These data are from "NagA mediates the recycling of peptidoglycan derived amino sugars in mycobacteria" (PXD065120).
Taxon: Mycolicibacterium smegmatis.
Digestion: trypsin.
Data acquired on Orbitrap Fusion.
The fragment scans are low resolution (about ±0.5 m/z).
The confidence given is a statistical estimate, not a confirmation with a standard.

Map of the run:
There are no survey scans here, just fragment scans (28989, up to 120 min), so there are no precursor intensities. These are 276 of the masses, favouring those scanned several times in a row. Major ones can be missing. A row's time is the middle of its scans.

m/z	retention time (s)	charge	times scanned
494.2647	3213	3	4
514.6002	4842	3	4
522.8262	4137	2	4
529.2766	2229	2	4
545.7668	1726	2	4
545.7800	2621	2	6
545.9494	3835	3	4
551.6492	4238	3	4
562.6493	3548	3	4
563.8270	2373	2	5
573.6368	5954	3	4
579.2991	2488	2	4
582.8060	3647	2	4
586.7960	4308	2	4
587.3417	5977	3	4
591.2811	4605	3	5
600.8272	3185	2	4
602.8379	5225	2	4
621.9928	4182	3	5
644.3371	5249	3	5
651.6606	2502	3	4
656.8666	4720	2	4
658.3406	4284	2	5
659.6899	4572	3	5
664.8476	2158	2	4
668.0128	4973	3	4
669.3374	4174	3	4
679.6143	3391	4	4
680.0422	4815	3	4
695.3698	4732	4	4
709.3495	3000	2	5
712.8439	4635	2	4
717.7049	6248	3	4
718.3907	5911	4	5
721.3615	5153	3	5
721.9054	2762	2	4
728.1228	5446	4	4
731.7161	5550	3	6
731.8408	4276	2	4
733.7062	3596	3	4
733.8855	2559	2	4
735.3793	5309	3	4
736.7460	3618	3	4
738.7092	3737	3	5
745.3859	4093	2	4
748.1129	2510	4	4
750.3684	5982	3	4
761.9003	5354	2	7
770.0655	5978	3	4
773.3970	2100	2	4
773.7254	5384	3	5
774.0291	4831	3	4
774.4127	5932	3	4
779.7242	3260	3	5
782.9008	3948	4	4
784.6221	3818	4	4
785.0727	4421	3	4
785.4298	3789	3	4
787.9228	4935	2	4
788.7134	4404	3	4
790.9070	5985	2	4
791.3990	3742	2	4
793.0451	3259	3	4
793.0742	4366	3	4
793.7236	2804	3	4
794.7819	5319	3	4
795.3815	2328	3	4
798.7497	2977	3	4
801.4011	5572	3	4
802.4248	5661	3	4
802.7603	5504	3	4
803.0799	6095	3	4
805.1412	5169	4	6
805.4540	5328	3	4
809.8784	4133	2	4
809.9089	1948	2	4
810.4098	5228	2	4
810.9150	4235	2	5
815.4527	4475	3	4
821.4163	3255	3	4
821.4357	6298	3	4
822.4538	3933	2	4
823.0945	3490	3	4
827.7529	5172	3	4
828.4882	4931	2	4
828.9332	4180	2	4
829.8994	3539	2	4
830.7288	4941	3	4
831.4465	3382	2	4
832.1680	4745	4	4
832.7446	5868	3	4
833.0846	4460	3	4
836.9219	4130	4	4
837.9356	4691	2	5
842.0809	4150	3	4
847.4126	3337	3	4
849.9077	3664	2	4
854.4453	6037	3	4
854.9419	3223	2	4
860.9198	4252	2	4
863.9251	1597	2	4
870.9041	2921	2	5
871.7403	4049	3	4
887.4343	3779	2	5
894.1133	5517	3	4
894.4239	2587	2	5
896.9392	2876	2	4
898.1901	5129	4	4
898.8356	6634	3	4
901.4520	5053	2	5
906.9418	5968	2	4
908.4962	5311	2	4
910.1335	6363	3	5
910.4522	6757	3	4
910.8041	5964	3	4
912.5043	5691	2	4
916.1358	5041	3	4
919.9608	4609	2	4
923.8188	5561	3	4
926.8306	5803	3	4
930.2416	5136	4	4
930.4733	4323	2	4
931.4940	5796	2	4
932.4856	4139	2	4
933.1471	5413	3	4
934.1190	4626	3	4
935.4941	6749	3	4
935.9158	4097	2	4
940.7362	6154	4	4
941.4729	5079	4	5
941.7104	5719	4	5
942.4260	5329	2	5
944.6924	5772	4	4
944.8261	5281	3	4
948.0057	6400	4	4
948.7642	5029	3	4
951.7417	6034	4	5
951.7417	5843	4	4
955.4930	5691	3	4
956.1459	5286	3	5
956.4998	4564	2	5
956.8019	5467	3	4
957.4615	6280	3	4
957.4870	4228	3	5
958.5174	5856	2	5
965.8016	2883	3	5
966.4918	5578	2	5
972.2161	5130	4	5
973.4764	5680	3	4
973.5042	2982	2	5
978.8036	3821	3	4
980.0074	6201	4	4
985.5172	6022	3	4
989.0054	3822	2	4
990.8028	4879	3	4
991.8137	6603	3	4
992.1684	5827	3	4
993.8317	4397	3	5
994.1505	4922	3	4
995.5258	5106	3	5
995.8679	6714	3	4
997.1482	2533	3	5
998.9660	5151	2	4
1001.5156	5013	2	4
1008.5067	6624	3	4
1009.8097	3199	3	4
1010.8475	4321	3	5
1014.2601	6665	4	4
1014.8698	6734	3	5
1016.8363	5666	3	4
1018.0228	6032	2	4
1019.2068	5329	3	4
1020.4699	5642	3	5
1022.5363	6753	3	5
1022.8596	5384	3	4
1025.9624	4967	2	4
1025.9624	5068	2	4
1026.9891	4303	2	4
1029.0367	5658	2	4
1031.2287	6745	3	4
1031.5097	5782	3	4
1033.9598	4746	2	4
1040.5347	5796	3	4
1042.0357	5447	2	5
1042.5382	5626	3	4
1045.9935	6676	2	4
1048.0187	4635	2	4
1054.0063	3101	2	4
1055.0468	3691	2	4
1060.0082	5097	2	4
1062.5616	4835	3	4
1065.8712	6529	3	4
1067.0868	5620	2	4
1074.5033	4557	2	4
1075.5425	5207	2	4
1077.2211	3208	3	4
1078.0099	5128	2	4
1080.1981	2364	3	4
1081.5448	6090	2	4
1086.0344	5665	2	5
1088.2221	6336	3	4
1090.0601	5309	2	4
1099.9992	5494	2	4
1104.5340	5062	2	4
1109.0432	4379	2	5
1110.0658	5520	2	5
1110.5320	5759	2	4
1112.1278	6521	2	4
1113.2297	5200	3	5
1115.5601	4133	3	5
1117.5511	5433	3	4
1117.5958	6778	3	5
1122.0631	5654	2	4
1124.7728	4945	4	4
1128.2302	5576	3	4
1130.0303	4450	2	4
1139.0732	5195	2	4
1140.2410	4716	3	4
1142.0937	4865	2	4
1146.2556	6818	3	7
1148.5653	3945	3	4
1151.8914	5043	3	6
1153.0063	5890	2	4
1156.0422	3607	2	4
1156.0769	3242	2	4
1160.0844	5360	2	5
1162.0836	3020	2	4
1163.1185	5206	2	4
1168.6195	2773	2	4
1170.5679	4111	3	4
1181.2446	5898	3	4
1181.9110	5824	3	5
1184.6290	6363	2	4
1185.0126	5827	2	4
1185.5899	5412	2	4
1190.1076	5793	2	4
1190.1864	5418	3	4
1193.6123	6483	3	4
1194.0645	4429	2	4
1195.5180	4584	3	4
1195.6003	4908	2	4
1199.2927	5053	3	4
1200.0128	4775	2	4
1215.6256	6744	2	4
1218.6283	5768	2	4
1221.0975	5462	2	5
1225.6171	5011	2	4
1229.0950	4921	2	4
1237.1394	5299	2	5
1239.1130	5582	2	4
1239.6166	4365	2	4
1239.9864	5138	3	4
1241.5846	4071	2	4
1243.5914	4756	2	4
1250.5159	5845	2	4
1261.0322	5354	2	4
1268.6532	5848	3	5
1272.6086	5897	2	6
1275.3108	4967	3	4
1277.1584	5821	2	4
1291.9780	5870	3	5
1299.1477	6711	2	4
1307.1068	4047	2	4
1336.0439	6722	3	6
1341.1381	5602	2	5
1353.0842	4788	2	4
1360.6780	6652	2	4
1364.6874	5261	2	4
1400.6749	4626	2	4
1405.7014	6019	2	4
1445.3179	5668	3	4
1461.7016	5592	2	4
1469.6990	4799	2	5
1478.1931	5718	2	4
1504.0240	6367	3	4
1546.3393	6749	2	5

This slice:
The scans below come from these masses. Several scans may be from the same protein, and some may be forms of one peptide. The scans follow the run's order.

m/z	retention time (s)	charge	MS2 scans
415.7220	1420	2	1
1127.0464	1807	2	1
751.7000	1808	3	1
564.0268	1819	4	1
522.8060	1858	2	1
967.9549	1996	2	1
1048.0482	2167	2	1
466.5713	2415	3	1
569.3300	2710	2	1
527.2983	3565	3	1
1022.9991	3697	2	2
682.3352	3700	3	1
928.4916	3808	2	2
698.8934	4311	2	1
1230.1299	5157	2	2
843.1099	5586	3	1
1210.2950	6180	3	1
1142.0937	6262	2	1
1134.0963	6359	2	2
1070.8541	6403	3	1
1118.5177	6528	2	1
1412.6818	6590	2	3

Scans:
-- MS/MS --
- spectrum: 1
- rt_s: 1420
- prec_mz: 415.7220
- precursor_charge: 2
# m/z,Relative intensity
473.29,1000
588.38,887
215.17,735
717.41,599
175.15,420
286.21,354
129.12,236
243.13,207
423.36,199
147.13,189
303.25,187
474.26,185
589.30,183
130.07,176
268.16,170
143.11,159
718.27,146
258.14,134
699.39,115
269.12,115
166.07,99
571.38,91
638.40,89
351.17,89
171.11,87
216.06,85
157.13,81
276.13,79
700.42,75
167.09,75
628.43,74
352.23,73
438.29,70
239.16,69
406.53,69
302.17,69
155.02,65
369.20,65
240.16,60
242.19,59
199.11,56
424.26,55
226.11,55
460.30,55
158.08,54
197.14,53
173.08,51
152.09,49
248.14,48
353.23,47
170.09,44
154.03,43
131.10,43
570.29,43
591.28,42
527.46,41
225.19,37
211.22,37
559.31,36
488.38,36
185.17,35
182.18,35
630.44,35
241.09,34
Labelled peaks: 157.13 (y1-H2O+), 175.15 (y1+), 215.17 (a2+), 225.19 (b2-H2O+), 243.13 (b2+), 303.25 (y2+), 473.29 (y4+), 474.26 (y4+ isotope), 570.29 (y5-H2O+), 588.38 (y5+), 589.30 (y5+ isotope), 638.40 (b6-H2O+), 699.39 (y6-H2O+), 717.41 (y6+), 718.27 (y6+ isotope)
Interpretation: LEDGIQR (99%)

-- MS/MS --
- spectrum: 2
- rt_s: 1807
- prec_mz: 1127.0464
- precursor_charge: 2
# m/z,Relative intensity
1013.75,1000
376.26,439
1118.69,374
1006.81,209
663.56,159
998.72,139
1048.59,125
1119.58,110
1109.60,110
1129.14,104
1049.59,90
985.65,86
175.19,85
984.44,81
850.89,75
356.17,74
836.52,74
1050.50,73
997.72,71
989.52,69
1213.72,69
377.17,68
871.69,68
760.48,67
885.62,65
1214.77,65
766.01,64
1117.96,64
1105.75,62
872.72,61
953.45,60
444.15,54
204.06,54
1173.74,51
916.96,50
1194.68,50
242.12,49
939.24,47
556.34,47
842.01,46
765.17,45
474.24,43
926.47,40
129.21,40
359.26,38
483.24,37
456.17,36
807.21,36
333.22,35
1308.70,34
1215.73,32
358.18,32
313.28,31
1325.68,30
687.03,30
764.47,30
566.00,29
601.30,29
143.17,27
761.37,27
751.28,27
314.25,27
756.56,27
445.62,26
Labelled peaks: 143.17 (b2+), 175.19 (y1+), 242.12 (b3+), 358.18 (y4-H2O+), 359.26 (y4-NH3+), 376.26 (y4+), 377.17 (y4+ isotope), 474.24 (y5-NH3+), 483.24 (b6+), 663.56 (y12++), 756.56 (y14++), 760.48 (y7+), 761.37 (y7+ isotope), 1006.81 (y20++), 1194.68 (b13+), 1308.70 (y12-NH3+), 1325.68 (y12+)
Interpretation: AAVPSGASTGEHEAVELRDGGSR (99%)

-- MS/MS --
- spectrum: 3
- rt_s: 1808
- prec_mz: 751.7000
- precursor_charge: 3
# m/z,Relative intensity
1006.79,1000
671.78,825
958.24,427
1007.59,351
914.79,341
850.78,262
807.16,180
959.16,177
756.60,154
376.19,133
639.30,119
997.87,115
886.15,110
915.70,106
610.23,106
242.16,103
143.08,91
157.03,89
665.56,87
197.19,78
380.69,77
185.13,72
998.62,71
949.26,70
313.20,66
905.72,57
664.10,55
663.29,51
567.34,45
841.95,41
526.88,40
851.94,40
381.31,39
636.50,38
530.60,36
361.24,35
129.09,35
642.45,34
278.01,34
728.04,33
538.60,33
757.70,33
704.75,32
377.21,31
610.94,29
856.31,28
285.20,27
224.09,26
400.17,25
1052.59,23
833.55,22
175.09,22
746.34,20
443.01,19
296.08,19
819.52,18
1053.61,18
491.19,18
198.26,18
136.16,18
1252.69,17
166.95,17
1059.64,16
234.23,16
Same neutral mass as scan 2, in a different charge state and at about the same time. The peaks in common include that scan's b2+, b3+, y1+, y4+, y12++, y14++ and y20++.
Labelled peaks: 143.08 (b2+), 157.03 (y1-H2O+), 175.09 (y1+), 224.09 (b3-H2O+), 242.16 (b3+), 376.19 (y4+), 377.21 (y4+ isotope), 380.69 (y7++), 491.19 (y5+), 610.23 (y18+++), 639.30 (y19+++), 663.29 (y12++), 665.56 (y20-H2O+++), 671.78 (y20+++), 756.60 (y14++), 807.16 (y15++), 850.78 (y16++), 886.15 (y17++), 914.79 (y18++), 958.24 (y19++), 997.87 (y20-H2O++ or y20-NH3++), 1006.79 (y20++), 1059.64 (y10+)
Interpretation: AAVPSGASTGEHEAVELRDGGSR (99%)

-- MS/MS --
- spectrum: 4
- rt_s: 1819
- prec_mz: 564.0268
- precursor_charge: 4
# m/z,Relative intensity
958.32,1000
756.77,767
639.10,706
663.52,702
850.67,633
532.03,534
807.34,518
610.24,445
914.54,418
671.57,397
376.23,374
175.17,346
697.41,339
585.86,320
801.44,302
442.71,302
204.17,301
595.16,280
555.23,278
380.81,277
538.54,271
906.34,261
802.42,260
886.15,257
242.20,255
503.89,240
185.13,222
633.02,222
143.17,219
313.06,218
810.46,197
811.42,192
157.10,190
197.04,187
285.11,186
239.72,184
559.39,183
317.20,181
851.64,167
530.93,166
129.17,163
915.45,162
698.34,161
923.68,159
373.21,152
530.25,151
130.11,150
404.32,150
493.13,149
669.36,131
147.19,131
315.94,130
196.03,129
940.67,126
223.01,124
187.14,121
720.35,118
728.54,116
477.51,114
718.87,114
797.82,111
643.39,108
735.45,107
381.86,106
The same neutral mass as scan 3, at another charge and at about the same time. Recurring here: that scan's y15++, y16++, y17++, y18++, y18+++, y19++, y19+++ and y20+++.
Labelled peaks: 143.17 (b2+), 157.10 (y1-H2O+), 175.17 (y1+), 242.20 (b3+), 376.23 (y4+), 380.81 (y7++), 442.71 (y12+++), 538.54 (y15+++), 595.16 (y11++), 610.24 (y18+++), 639.10 (y19+++), 663.52 (y12++), 671.57 (y20+++), 756.77 (y14++), 807.34 (y15++), 850.67 (y16++), 886.15 (y17++), 914.54 (y18++), 958.32 (y19++)
Interpretation: AAVPSGASTGEHEAVELRDGGSR (99%)

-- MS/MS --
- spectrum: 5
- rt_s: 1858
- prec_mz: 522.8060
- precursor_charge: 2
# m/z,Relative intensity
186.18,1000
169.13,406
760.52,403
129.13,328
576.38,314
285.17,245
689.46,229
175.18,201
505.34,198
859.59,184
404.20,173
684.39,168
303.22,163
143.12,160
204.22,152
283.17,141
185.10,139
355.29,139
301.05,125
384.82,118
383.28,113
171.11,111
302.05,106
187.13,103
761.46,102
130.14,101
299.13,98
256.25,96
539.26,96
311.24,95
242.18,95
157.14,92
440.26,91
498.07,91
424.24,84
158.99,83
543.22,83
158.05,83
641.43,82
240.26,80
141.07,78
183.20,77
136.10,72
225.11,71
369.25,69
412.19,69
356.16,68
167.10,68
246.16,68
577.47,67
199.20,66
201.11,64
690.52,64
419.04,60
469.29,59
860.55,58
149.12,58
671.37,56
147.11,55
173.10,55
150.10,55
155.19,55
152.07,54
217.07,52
Labelled peaks: 129.13 (y1-H2O+), 147.11 (y1+), 169.13 (b2-NH3+), 186.18 (b2+ or y2-H2O+), 204.22 (y2+), 285.17 (b3+), 303.22 (y3+), 404.20 (y4+), 469.29 (b5+), 505.34 (y5+), 576.38 (y6+), 577.47 (y6+ isotope), 641.43 (b7+), 671.37 (y7-H2O+), 689.46 (y7+), 690.52 (y7+ isotope), 760.52 (y8+), 761.46 (y8+ isotope), 859.59 (y9+), 860.55 (y9+ isotope)
Interpretation: GQVAIATTVGK (99%)

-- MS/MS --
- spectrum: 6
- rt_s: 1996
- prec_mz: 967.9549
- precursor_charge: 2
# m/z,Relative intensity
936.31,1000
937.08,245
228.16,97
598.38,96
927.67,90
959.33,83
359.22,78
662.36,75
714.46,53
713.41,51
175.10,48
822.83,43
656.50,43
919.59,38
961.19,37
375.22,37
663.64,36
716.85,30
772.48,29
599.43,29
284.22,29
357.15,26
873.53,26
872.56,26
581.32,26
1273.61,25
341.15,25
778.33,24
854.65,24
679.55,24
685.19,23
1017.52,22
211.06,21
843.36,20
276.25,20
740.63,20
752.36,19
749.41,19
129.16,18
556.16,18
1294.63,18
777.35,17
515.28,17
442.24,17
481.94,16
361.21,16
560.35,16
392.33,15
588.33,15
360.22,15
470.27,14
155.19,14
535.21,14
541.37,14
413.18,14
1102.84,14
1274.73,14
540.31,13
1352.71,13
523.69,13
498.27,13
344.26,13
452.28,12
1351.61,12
Labelled peaks: 175.10 (y1+), 211.06 (b2-NH3+), 228.16 (b2+), 341.15 (y3-H2O+), 357.15 (b3-H2O+), 359.22 (y3+), 360.22 (y3+ isotope), 375.22 (b3+), 515.28 (y4+), 662.36 (y5+), 714.46 (b7+), 716.85 (y13++), 777.35 (y6+), 843.36 (b8+), 854.65 (y15++), 1273.61 (b12+), 1274.73 (b12+ isotope)
Interpretation: VQFQGPGETVDDM[Oxidation]RPSR (99%)

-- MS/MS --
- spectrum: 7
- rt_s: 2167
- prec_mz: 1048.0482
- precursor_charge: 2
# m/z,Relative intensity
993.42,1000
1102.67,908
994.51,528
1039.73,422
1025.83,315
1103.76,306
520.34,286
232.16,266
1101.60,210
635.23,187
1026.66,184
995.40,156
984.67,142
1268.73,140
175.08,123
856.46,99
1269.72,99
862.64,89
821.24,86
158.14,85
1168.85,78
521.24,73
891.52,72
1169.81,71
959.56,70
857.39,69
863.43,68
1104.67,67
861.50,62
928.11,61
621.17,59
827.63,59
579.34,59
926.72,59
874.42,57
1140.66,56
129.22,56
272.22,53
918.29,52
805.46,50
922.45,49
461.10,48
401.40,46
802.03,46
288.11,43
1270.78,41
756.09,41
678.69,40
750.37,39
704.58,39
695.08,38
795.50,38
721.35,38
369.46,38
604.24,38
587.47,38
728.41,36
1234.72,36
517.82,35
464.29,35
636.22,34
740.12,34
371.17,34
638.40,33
Labelled peaks: 129.22 (a1+), 158.14 (y1-NH3+), 175.08 (y1+), 232.16 (y2+), 371.17 (b3+), 520.34 (y6+), 521.24 (y6+ isotope), 587.47 (b5-H2O+), 635.23 (y7+), 636.22 (y7+ isotope), 704.58 (b6+), 750.37 (y8+), 805.46 (b7+), 821.24 (y9+)
Interpretation: RLTPHVTAVVTVADDGGSSGR (99%)

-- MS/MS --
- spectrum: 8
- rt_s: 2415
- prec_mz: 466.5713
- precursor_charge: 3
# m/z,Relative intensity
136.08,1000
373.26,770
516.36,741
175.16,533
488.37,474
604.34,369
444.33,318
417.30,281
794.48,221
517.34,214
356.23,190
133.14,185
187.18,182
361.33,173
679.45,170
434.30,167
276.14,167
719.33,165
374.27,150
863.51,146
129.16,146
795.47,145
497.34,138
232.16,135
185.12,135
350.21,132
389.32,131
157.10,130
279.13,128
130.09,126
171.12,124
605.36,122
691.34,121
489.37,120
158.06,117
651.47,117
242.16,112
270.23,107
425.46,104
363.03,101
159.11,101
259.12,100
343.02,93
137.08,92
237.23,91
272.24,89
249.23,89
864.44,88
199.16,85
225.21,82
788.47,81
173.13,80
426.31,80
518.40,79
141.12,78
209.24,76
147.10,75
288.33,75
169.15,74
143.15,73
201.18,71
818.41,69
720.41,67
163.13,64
Labelled peaks: 129.16 (a1+), 136.08 (immonium Y), 175.16 (y1+), 187.18 (y3++), 209.24 (b3++), 242.16 (a2+), 270.23 (b2+), 276.14 (y2+), 356.23 (y3-NH3+), 373.26 (y3+), 374.27 (y3+ isotope), 389.32 (a3+), 417.30 (b3+), 444.33 (y4+), 488.37 (a4+), 516.36 (b4+), 517.34 (b4+ isotope), 604.34 (y5+), 605.36 (y5+ isotope), 679.45 (b5+), 719.33 (y6+), 720.41 (y6+ isotope), 794.48 (b6+), 795.47 (b6+ isotope)
Interpretation: RLFVYDC[Carbamidomethyl]APTR (99%)

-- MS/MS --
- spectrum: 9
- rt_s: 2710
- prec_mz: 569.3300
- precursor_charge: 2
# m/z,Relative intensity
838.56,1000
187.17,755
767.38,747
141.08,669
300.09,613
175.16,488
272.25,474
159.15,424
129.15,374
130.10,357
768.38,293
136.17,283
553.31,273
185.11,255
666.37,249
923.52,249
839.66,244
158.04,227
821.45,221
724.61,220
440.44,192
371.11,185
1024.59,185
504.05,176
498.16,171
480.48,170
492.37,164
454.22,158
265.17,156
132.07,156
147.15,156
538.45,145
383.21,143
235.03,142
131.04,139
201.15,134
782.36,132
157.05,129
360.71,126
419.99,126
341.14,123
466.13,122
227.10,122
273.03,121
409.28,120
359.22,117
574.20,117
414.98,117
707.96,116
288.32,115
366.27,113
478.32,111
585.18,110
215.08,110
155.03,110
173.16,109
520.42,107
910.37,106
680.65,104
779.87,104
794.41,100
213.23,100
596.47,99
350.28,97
Labelled peaks: 157.05 (y1-H2O+), 158.04 (y1-NH3+), 159.15 (immonium W), 175.16 (y1+), 272.25 (a2+), 300.09 (b2+), 371.11 (b3+), 419.99 (y7++), 454.22 (b4-H2O+), 553.31 (y4+), 585.18 (b5+), 666.37 (y5+), 767.38 (y6+), 768.38 (y6+ isotope), 821.45 (y7-NH3+), 838.56 (y7+), 839.66 (y7+ isotope), 1024.59 (y8+)
Interpretation: LWATIIQHR (99%)

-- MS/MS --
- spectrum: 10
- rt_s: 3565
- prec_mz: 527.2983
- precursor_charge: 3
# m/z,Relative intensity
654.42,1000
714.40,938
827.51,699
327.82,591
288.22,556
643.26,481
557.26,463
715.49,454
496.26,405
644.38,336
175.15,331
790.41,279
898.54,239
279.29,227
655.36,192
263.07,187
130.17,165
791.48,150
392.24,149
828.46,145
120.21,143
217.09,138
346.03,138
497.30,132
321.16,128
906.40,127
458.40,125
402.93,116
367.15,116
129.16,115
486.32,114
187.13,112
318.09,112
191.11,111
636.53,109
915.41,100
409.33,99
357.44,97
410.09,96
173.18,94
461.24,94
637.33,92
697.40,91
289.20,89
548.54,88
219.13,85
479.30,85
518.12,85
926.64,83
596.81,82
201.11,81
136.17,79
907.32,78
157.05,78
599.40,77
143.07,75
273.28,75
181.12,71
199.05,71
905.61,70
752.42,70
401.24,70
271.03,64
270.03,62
Labelled peaks: 157.05 (y1-H2O+), 175.15 (y1+), 279.29 (y5++), 288.22 (y2+), 327.82 (y6++), 486.32 (b4+), 557.26 (y5+), 599.40 (b5+), 654.42 (y6+), 655.36 (y6+ isotope), 697.40 (b6-NH3+), 714.40 (b6+), 715.49 (b6+ isotope), 827.51 (b7+), 828.46 (b7+ isotope), 926.64 (b8+)
Interpretation: LRSELDIVPPGDLR (99%)

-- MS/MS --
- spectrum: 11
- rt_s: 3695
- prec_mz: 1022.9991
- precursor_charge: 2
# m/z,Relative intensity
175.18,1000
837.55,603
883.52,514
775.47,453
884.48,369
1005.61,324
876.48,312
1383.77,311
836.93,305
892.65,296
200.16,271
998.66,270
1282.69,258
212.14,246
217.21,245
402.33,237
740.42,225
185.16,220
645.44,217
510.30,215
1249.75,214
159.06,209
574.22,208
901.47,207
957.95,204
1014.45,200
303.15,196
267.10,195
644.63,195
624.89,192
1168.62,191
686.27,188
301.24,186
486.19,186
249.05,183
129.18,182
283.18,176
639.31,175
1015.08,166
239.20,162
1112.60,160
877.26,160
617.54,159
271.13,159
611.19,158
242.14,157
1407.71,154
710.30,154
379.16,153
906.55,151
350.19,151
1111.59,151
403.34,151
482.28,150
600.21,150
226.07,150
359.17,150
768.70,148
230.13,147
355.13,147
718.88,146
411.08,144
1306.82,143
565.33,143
Labelled peaks: 175.18 (y1+), 217.21 (a2+), 482.28 (a4+), 510.30 (b4+), 624.89 (y10++), 639.31 (b5+), 740.42 (b6+), 768.70 (y13++), 836.93 (y14++), 883.52 (y7+), 884.48 (y7+ isotope), 998.66 (y8+), 1111.59 (y9+)
Interpretation: MLQHETGHLDGFLYLDR (99%)

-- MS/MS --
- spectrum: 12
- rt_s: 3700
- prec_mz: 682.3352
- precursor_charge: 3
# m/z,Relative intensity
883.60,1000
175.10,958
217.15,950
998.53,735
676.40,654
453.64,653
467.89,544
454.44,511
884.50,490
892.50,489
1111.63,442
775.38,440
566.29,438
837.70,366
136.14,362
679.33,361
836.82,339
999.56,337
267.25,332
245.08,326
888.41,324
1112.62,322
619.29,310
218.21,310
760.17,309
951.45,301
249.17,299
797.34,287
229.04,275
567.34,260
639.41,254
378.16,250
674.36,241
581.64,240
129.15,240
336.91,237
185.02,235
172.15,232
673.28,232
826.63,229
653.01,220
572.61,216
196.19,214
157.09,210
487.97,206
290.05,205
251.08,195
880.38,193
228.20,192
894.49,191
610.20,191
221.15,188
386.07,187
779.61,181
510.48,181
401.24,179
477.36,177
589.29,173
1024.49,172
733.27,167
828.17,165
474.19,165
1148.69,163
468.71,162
The same neutral mass as scan 11, in a different charge state and at about the same time. Recurring here: scan 11's b5+, y1+, y7+, y8+, y9+ and y14++.
Labelled peaks: 136.14 (immonium Y), 157.09 (y1-H2O+), 175.10 (y1+), 217.15 (a2+), 245.08 (b2+), 290.05 (y2+), 467.89 (b8++), 566.29 (y4+), 581.64 (b10++), 610.20 (b11++), 639.41 (b5+), 676.40 (precursor-H2O+++), 679.33 (y5+), 797.34 (b7+), 836.82 (y14++), 883.60 (y7+), 884.50 (y7+ isotope), 998.53 (y8+), 999.56 (y8+ isotope), 1111.63 (y9+), 1112.62 (y9+ isotope)
Interpretation: MLQHETGHLDGFLYLDR (99%)

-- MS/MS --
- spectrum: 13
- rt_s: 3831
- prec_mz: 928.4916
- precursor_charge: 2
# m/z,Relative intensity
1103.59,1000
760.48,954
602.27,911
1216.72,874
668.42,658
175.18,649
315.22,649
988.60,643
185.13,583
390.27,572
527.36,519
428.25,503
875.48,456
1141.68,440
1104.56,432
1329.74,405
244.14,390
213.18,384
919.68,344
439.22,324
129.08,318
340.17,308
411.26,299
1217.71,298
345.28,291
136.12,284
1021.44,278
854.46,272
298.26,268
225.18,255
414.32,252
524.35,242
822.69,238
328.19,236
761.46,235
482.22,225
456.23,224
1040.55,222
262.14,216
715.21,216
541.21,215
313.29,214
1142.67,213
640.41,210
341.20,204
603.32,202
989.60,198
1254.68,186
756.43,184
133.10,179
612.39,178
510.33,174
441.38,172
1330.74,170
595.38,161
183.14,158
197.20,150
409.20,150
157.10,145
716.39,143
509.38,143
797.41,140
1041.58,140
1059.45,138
Labelled peaks: 157.10 (y1-H2O+), 175.18 (y1+), 185.13 (a2+), 213.18 (b2+), 244.14 (y2-H2O+), 262.14 (y2+), 328.19 (b3+), 390.27 (y3+), 439.22 (b4-NH3+), 456.23 (b4+), 509.38 (b5-H2O+), 510.33 (b5-NH3+), 527.36 (b5+), 602.27 (y5+), 603.32 (y5+ isotope), 612.39 (a6+), 640.41 (b6+), 760.48 (y7+), 761.46 (y7+ isotope), 822.69 (y15++), 875.48 (y8+), 919.68 (precursor-H2O++), 988.60 (y9+), 989.60 (y9+ isotope), 1103.59 (y10+), 1104.56 (y10+ isotope), 1216.72 (y11+), 1217.71 (y11+ isotope), 1254.68 (b12+), 1329.74 (y12+), 1330.74 (y12+ isotope)
Interpretation: LVDQALLDLDGTPDKSR (99%)

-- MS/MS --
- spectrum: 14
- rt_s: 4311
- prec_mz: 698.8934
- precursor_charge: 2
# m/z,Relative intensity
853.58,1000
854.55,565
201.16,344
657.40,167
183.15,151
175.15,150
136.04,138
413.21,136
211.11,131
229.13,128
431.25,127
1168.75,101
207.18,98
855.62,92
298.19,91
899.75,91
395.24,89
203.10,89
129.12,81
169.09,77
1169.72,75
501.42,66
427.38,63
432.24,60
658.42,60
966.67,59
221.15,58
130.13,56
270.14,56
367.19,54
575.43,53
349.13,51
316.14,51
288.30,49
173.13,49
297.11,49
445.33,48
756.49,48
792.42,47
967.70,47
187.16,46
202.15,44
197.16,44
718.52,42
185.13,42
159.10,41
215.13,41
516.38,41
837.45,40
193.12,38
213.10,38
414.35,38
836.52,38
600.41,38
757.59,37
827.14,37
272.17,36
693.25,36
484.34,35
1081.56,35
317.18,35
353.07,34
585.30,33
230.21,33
Labelled peaks: 175.15 (y1+), 201.16 (a2+), 211.11 (b2-H2O+), 229.13 (b2+), 288.30 (a3+), 298.19 (b3-H2O+), 316.14 (b3+), 413.21 (b4-H2O+), 414.35 (b4-H2O+ isotope), 431.25 (b4+), 484.34 (y5-NH3+), 501.42 (y5+), 516.38 (a5+), 600.41 (y6+), 657.40 (y7+), 658.42 (y7+ isotope), 756.49 (y8+), 836.52 (y9-NH3+), 853.58 (y9+), 854.55 (y9+ isotope), 966.67 (y10+), 1168.75 (y12+), 1169.72 (y12+ isotope)
Interpretation: EVSDIPVGVGLGVR (99%)

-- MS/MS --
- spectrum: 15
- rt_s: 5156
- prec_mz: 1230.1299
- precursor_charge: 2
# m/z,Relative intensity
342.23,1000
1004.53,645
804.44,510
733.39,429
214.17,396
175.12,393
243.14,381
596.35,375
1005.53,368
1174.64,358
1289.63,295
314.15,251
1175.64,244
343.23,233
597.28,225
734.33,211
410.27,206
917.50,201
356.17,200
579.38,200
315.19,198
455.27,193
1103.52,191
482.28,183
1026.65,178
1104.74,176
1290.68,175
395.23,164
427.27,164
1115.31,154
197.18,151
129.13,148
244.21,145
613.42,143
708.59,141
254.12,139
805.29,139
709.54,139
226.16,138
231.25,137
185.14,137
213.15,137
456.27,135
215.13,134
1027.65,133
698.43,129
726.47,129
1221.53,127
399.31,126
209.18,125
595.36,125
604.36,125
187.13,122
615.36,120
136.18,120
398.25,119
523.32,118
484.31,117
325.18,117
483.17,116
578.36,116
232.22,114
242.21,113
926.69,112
Labelled peaks: 136.18 (immonium Y), 175.12 (y1+), 197.18 (b2-NH3+), 214.17 (b2+), 314.15 (a3+), 325.18 (b3-NH3+), 342.23 (b3+), 395.23 (y3+), 427.27 (a4+), 455.27 (b4+), 482.28 (y4+), 484.31 (a5+), 595.36 (b6-H2O+), 596.35 (y5+), 613.42 (b6+), 698.43 (a7+), 726.47 (b7+), 733.39 (y6+), 734.33 (y6+ isotope), 804.44 (y7+), 805.29 (y7+ isotope), 917.50 (y8+), 1004.53 (y9+), 1005.53 (y9+ isotope), 1103.52 (y10+), 1174.64 (y11+), 1175.64 (y11+ isotope), 1289.63 (y12+), 1290.68 (y12+ isotope)
Interpretation: VNQIGTLTETLDAVSLAHNSGYR (99%)

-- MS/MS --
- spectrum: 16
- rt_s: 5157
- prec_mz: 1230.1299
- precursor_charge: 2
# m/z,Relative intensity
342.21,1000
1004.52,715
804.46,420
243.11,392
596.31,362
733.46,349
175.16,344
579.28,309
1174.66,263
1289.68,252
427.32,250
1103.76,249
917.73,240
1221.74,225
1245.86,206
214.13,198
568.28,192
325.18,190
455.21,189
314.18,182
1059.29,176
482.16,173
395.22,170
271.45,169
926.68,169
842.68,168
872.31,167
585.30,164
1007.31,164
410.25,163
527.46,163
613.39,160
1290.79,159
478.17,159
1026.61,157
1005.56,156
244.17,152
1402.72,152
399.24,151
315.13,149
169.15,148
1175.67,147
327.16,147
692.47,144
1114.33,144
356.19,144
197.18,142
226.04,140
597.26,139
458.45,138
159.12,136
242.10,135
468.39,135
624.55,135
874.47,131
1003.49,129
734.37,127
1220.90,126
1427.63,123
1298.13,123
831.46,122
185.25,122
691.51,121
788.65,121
Same precursor as scan 15 and at about the same time. Recurring here: scan 15's y3+, y4+, y5+, y6+, y7+, y9+, y11+ and y12+.
Labelled peaks: 175.16 (y1+), 197.18 (b2-NH3+), 214.13 (b2+), 314.18 (a3+), 325.18 (b3-NH3+), 342.21 (b3+), 395.22 (y3+), 427.32 (a4+), 455.21 (b4+), 482.16 (y4+), 579.28 (y5-NH3+), 585.30 (a6+), 596.31 (y5+), 597.26 (y5+ isotope), 613.39 (b6+), 733.46 (y6+), 734.37 (y6+ isotope), 804.46 (y7+), 1004.52 (y9+), 1005.56 (y9+ isotope), 1174.66 (y11+), 1175.67 (y11+ isotope), 1289.68 (y12+), 1290.79 (y12+ isotope), 1402.72 (y13+)
Interpretation: VNQIGTLTETLDAVSLAHNSGYR (99%)

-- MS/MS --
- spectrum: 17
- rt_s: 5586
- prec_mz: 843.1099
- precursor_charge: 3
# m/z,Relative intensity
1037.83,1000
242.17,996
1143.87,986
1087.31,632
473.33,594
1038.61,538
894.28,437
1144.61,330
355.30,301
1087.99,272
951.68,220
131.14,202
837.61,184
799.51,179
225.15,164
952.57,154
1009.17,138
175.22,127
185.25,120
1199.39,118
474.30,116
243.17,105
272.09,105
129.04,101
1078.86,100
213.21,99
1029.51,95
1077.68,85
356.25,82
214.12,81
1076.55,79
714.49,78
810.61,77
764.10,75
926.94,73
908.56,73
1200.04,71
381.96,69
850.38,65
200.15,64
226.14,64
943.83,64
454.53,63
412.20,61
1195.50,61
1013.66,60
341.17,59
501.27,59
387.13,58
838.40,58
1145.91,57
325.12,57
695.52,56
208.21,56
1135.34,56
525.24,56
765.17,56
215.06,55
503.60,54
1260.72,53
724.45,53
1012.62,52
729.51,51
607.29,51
Labelled peaks: 175.22 (y1+), 225.15 (b2-NH3+), 242.17 (b2+), 355.30 (b3+), 356.25 (b3+ isotope), 454.53 (b4+), 473.33 (y4+), 474.30 (y4+ isotope), 714.49 (y12++), 724.45 (b7-NH3+), 764.10 (y13++), 894.28 (y15++), 951.68 (y16++), 1009.17 (y17++), 1037.83 (y18++), 1087.31 (y19++), 1143.87 (y20++)
Interpretation: IQLVGDDLFVTNPERLEDGIQR (99%)

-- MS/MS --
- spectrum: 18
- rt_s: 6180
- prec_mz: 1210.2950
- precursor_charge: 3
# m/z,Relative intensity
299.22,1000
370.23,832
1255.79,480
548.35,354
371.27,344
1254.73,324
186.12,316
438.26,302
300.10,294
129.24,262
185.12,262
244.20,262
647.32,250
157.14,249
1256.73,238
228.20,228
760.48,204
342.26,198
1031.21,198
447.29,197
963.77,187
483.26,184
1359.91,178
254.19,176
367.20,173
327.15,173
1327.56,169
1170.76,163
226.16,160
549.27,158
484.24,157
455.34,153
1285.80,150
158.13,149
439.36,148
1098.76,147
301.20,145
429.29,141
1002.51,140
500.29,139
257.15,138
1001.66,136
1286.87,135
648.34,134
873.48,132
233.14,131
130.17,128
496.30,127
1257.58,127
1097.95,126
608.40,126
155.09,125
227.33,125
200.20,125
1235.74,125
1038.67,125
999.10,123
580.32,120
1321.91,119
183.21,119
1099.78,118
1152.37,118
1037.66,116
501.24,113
Labelled peaks: none
Interpretation: unknown

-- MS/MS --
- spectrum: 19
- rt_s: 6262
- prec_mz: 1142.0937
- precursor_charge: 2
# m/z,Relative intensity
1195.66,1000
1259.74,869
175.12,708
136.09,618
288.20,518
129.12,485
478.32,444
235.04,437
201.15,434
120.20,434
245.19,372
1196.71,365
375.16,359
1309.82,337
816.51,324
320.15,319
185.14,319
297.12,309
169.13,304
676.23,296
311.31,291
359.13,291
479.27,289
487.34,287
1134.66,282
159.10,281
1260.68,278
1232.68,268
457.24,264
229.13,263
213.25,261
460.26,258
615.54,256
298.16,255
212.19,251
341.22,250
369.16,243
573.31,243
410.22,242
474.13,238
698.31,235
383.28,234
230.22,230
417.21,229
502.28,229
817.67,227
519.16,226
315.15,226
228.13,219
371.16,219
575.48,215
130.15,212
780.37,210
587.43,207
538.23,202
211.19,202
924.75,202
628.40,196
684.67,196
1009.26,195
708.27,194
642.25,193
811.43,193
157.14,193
Labelled peaks: 120.20 (immonium F), 157.14 (y1-H2O+), 175.12 (y1+), 235.04 (b2+), 288.20 (y2+), 341.22 (y3-H2O+), 359.13 (y3+), 375.16 (b4-H2O+), 478.32 (a5+), 487.34 (y4+), 575.48 (b6-H2O+), 615.54 (y5+), 1259.74 (y11+), 1260.68 (y11+ isotope)
Interpretation: YAASLSGFLNPSSLLM[Oxidation]QQAIR (90%)

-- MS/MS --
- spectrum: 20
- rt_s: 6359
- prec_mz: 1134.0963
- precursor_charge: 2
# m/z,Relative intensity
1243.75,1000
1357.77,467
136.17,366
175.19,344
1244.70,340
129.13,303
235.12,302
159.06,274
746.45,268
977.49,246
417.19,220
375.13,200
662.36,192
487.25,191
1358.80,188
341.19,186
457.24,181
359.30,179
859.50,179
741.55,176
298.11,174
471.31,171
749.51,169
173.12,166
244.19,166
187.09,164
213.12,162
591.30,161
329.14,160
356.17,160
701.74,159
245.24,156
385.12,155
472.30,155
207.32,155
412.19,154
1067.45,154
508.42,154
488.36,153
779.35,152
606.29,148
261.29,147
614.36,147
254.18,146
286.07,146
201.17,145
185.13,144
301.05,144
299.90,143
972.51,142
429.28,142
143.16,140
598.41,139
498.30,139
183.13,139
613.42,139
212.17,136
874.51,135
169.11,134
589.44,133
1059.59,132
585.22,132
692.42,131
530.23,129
Relative to scan 19, the neutral mass is about 15.99 Da lighter. Shared peaks include that scan's b2+, y1+, y3+ and y4+. Shifted by that mass: that scan's y11+ to 1243.75.
Labelled peaks: 175.19 (y1+), 235.12 (b2+), 341.19 (y3-H2O+), 359.30 (y3+), 375.13 (b4-H2O+), 487.25 (y4+), 598.41 (y5-NH3+), 746.45 (y6+), 779.35 (b8-H2O+), 859.50 (y7+), 972.51 (y8+), 1059.59 (y9+), 1243.75 (y11+), 1244.70 (y11+ isotope), 1357.77 (y12+), 1358.80 (y12+ isotope)
Interpretation: YAASLSGFLNPSSLLMQQAIR (99%)

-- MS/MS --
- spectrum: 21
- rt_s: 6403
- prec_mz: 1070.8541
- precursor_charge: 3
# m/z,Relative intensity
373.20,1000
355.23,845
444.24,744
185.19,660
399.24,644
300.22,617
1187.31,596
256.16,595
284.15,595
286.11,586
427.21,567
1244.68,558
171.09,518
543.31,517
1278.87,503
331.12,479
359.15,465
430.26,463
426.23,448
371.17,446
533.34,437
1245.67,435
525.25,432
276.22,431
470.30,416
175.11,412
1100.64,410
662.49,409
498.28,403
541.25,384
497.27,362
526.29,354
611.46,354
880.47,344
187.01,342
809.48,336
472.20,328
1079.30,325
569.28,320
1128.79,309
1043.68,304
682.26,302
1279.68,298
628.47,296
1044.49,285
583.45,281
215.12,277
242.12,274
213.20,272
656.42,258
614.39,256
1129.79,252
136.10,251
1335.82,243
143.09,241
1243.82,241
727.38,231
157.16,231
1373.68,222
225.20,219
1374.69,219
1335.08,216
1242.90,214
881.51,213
Labelled peaks: 136.10 (immonium Y), 143.09 (a2+), 157.16 (y1-H2O+), 171.09 (b2+), 175.11 (y1+), 276.22 (y2+), 355.23 (b4-H2O+), 373.20 (b4+), 472.20 (b5+), 525.25 (b6-H2O+), 533.34 (y4+), 543.31 (b6+), 628.47 (a7+), 656.42 (b7+), 662.49 (y5+), 727.38 (b8+), 809.48 (y6+), 880.47 (y7+), 881.51 (y7+ isotope), 1043.68 (y18++ or y8+), 1079.30 (y19++), 1100.64 (y9+), 1128.79 (y20++), 1242.90 (y22++), 1244.68 (y11+), 1245.67 (y11+ isotope), 1335.08 (y24++), 1373.68 (y12+), 1374.69 (y12+ isotope)
Interpretation: LGSDVALALDVAATEFYTEGSGYAFEKETR (99%)

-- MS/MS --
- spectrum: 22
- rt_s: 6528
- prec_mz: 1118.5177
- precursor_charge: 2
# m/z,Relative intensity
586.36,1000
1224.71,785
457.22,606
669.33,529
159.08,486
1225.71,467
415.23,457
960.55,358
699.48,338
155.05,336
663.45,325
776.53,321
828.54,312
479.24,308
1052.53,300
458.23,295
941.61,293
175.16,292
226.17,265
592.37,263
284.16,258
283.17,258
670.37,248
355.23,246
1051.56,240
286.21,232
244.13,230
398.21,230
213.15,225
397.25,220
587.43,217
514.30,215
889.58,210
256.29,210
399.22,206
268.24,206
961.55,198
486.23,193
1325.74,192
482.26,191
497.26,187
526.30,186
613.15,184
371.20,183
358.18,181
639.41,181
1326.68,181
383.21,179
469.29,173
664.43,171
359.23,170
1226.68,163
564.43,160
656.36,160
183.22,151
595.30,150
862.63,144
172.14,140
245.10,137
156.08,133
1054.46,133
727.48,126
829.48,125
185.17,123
Labelled peaks: 155.05 (b2-NH3+), 159.08 (immonium W), 172.14 (b2+), 213.15 (y2+), 358.18 (b3+), 397.25 (b4-H2O+), 398.21 (b4-NH3+), 415.23 (b4+), 457.22 (y4+), 486.23 (a5+), 497.26 (b5-NH3+), 514.30 (b5+), 526.30 (y10++), 669.33 (y6+), 670.37 (y6+ isotope), 1051.56 (y10+), 1054.46 (b10+)
Interpretation: NGWGVPGLSWMPGEVPDPFGH (99%)

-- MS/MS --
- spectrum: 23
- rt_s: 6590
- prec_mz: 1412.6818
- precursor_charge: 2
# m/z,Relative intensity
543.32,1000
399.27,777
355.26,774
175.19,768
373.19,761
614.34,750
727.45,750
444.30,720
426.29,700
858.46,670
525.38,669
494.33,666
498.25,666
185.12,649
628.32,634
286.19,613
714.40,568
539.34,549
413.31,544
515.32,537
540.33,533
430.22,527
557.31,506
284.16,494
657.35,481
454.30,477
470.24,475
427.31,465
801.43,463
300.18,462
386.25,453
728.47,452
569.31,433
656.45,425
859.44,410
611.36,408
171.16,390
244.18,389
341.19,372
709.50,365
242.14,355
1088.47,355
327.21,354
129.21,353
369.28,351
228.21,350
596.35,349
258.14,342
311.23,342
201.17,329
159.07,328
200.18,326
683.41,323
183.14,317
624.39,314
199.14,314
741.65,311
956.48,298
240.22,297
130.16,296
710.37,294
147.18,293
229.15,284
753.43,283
Against scan 21, this peptide measures about 386.19 Da lighter. Recurring here: that scan's b2+, b4+, b6+, b7+ and b8+. Moved by the same mass: scan 21's y4+ to 147.18 (y1+ here), y7+ to 494.33 (y4+ here), y9+ to 714.40 (y6+ here), y11+ to 858.46 (y8+ here).
Labelled peaks: 147.18 (y1+), 171.16 (b2+), 240.22 (b3-H2O+), 258.14 (b3+), 373.19 (b4+), 454.30 (b5-H2O+), 494.33 (y4+), 543.32 (b6+), 656.45 (b7+), 657.35 (y5+), 714.40 (y6+), 727.45 (b8+), 728.47 (b8+ isotope), 801.43 (y7+), 858.46 (y8+), 859.44 (y8+ isotope), 1088.47 (y10+)
Interpretation: LGSDVALALDVAATEFYTEGSGYAFEK (99%)

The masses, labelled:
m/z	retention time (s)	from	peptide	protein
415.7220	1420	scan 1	LEDGIQR	eno
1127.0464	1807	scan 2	AAVPSGASTGEHEAVELRDGGSR	eno
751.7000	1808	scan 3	AAVPSGASTGEHEAVELRDGGSR	eno
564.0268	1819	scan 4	AAVPSGASTGEHEAVELRDGGSR	eno
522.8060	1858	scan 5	GQVAIATTVGK	Putative gluconeogenesis factor (I7G8D5)
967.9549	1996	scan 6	VQFQGPGETVDDM[Oxidation]RPSR	fbpA
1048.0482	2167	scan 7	RLTPHVTAVVTVADDGGSSGR	Putative gluconeogenesis factor (I7G8D5)
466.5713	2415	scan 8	RLFVYDC[Carbamidomethyl]APTR	def
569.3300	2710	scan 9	LWATIIQHR	Putative gluconeogenesis factor (I7G8D5)
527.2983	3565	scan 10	LRSELDIVPPGDLR	Putative gluconeogenesis factor (I7G8D5)
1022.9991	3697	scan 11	MLQHETGHLDGFLYLDR	def
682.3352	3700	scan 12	MLQHETGHLDGFLYLDR	def
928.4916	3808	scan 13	LVDQALLDLDGTPDKSR	eno
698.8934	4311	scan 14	EVSDIPVGVGLGVR	trpA
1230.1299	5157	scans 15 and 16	VNQIGTLTETLDAVSLAHNSGYR	eno
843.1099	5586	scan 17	IQLVGDDLFVTNPERLEDGIQR	eno
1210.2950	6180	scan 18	no label	-
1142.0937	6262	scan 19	YAASLSGFLNPSSLLM[Oxidation]QQAIR	fbpA
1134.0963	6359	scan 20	YAASLSGFLNPSSLLMQQAIR	fbpA
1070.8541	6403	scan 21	LGSDVALALDVAATEFYTEGSGYAFEKETR	eno
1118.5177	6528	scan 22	NGWGVPGLSWMPGEVPDPFGH	def
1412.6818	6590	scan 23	LGSDVALALDVAATEFYTEGSGYAFEK	eno

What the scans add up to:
- Scans 1, 2, 3, 4, 13, 15, 16, 17, 21 and 23: 7 peptides of Enolase (eno, A0R3B8). These scans cover residues 35-57, 88-104, 232-261, 305-326 and 336-358 of its 427 residues.
- Scans 5, 7, 9 and 10: 4 peptides of Putative gluconeogenesis factor (MSMEI_3002, I7G8D5). These scans cover residues 23-57, 72-80 and 153-163 of its 354 residues.
- Scans 6, 19 and 20: 2 peptides of Secreted antigen 85-A FbpA (fbpA, I7GAR2). These scans cover residues 66-82 and 193-213 of its 337 residues.
- Scans 8, 11, 12 and 22: 3 peptides of Peptide deformylase (def, A0QQP8). These scans cover residues 62-72, 145-161 and 177-197 of its 197 residues.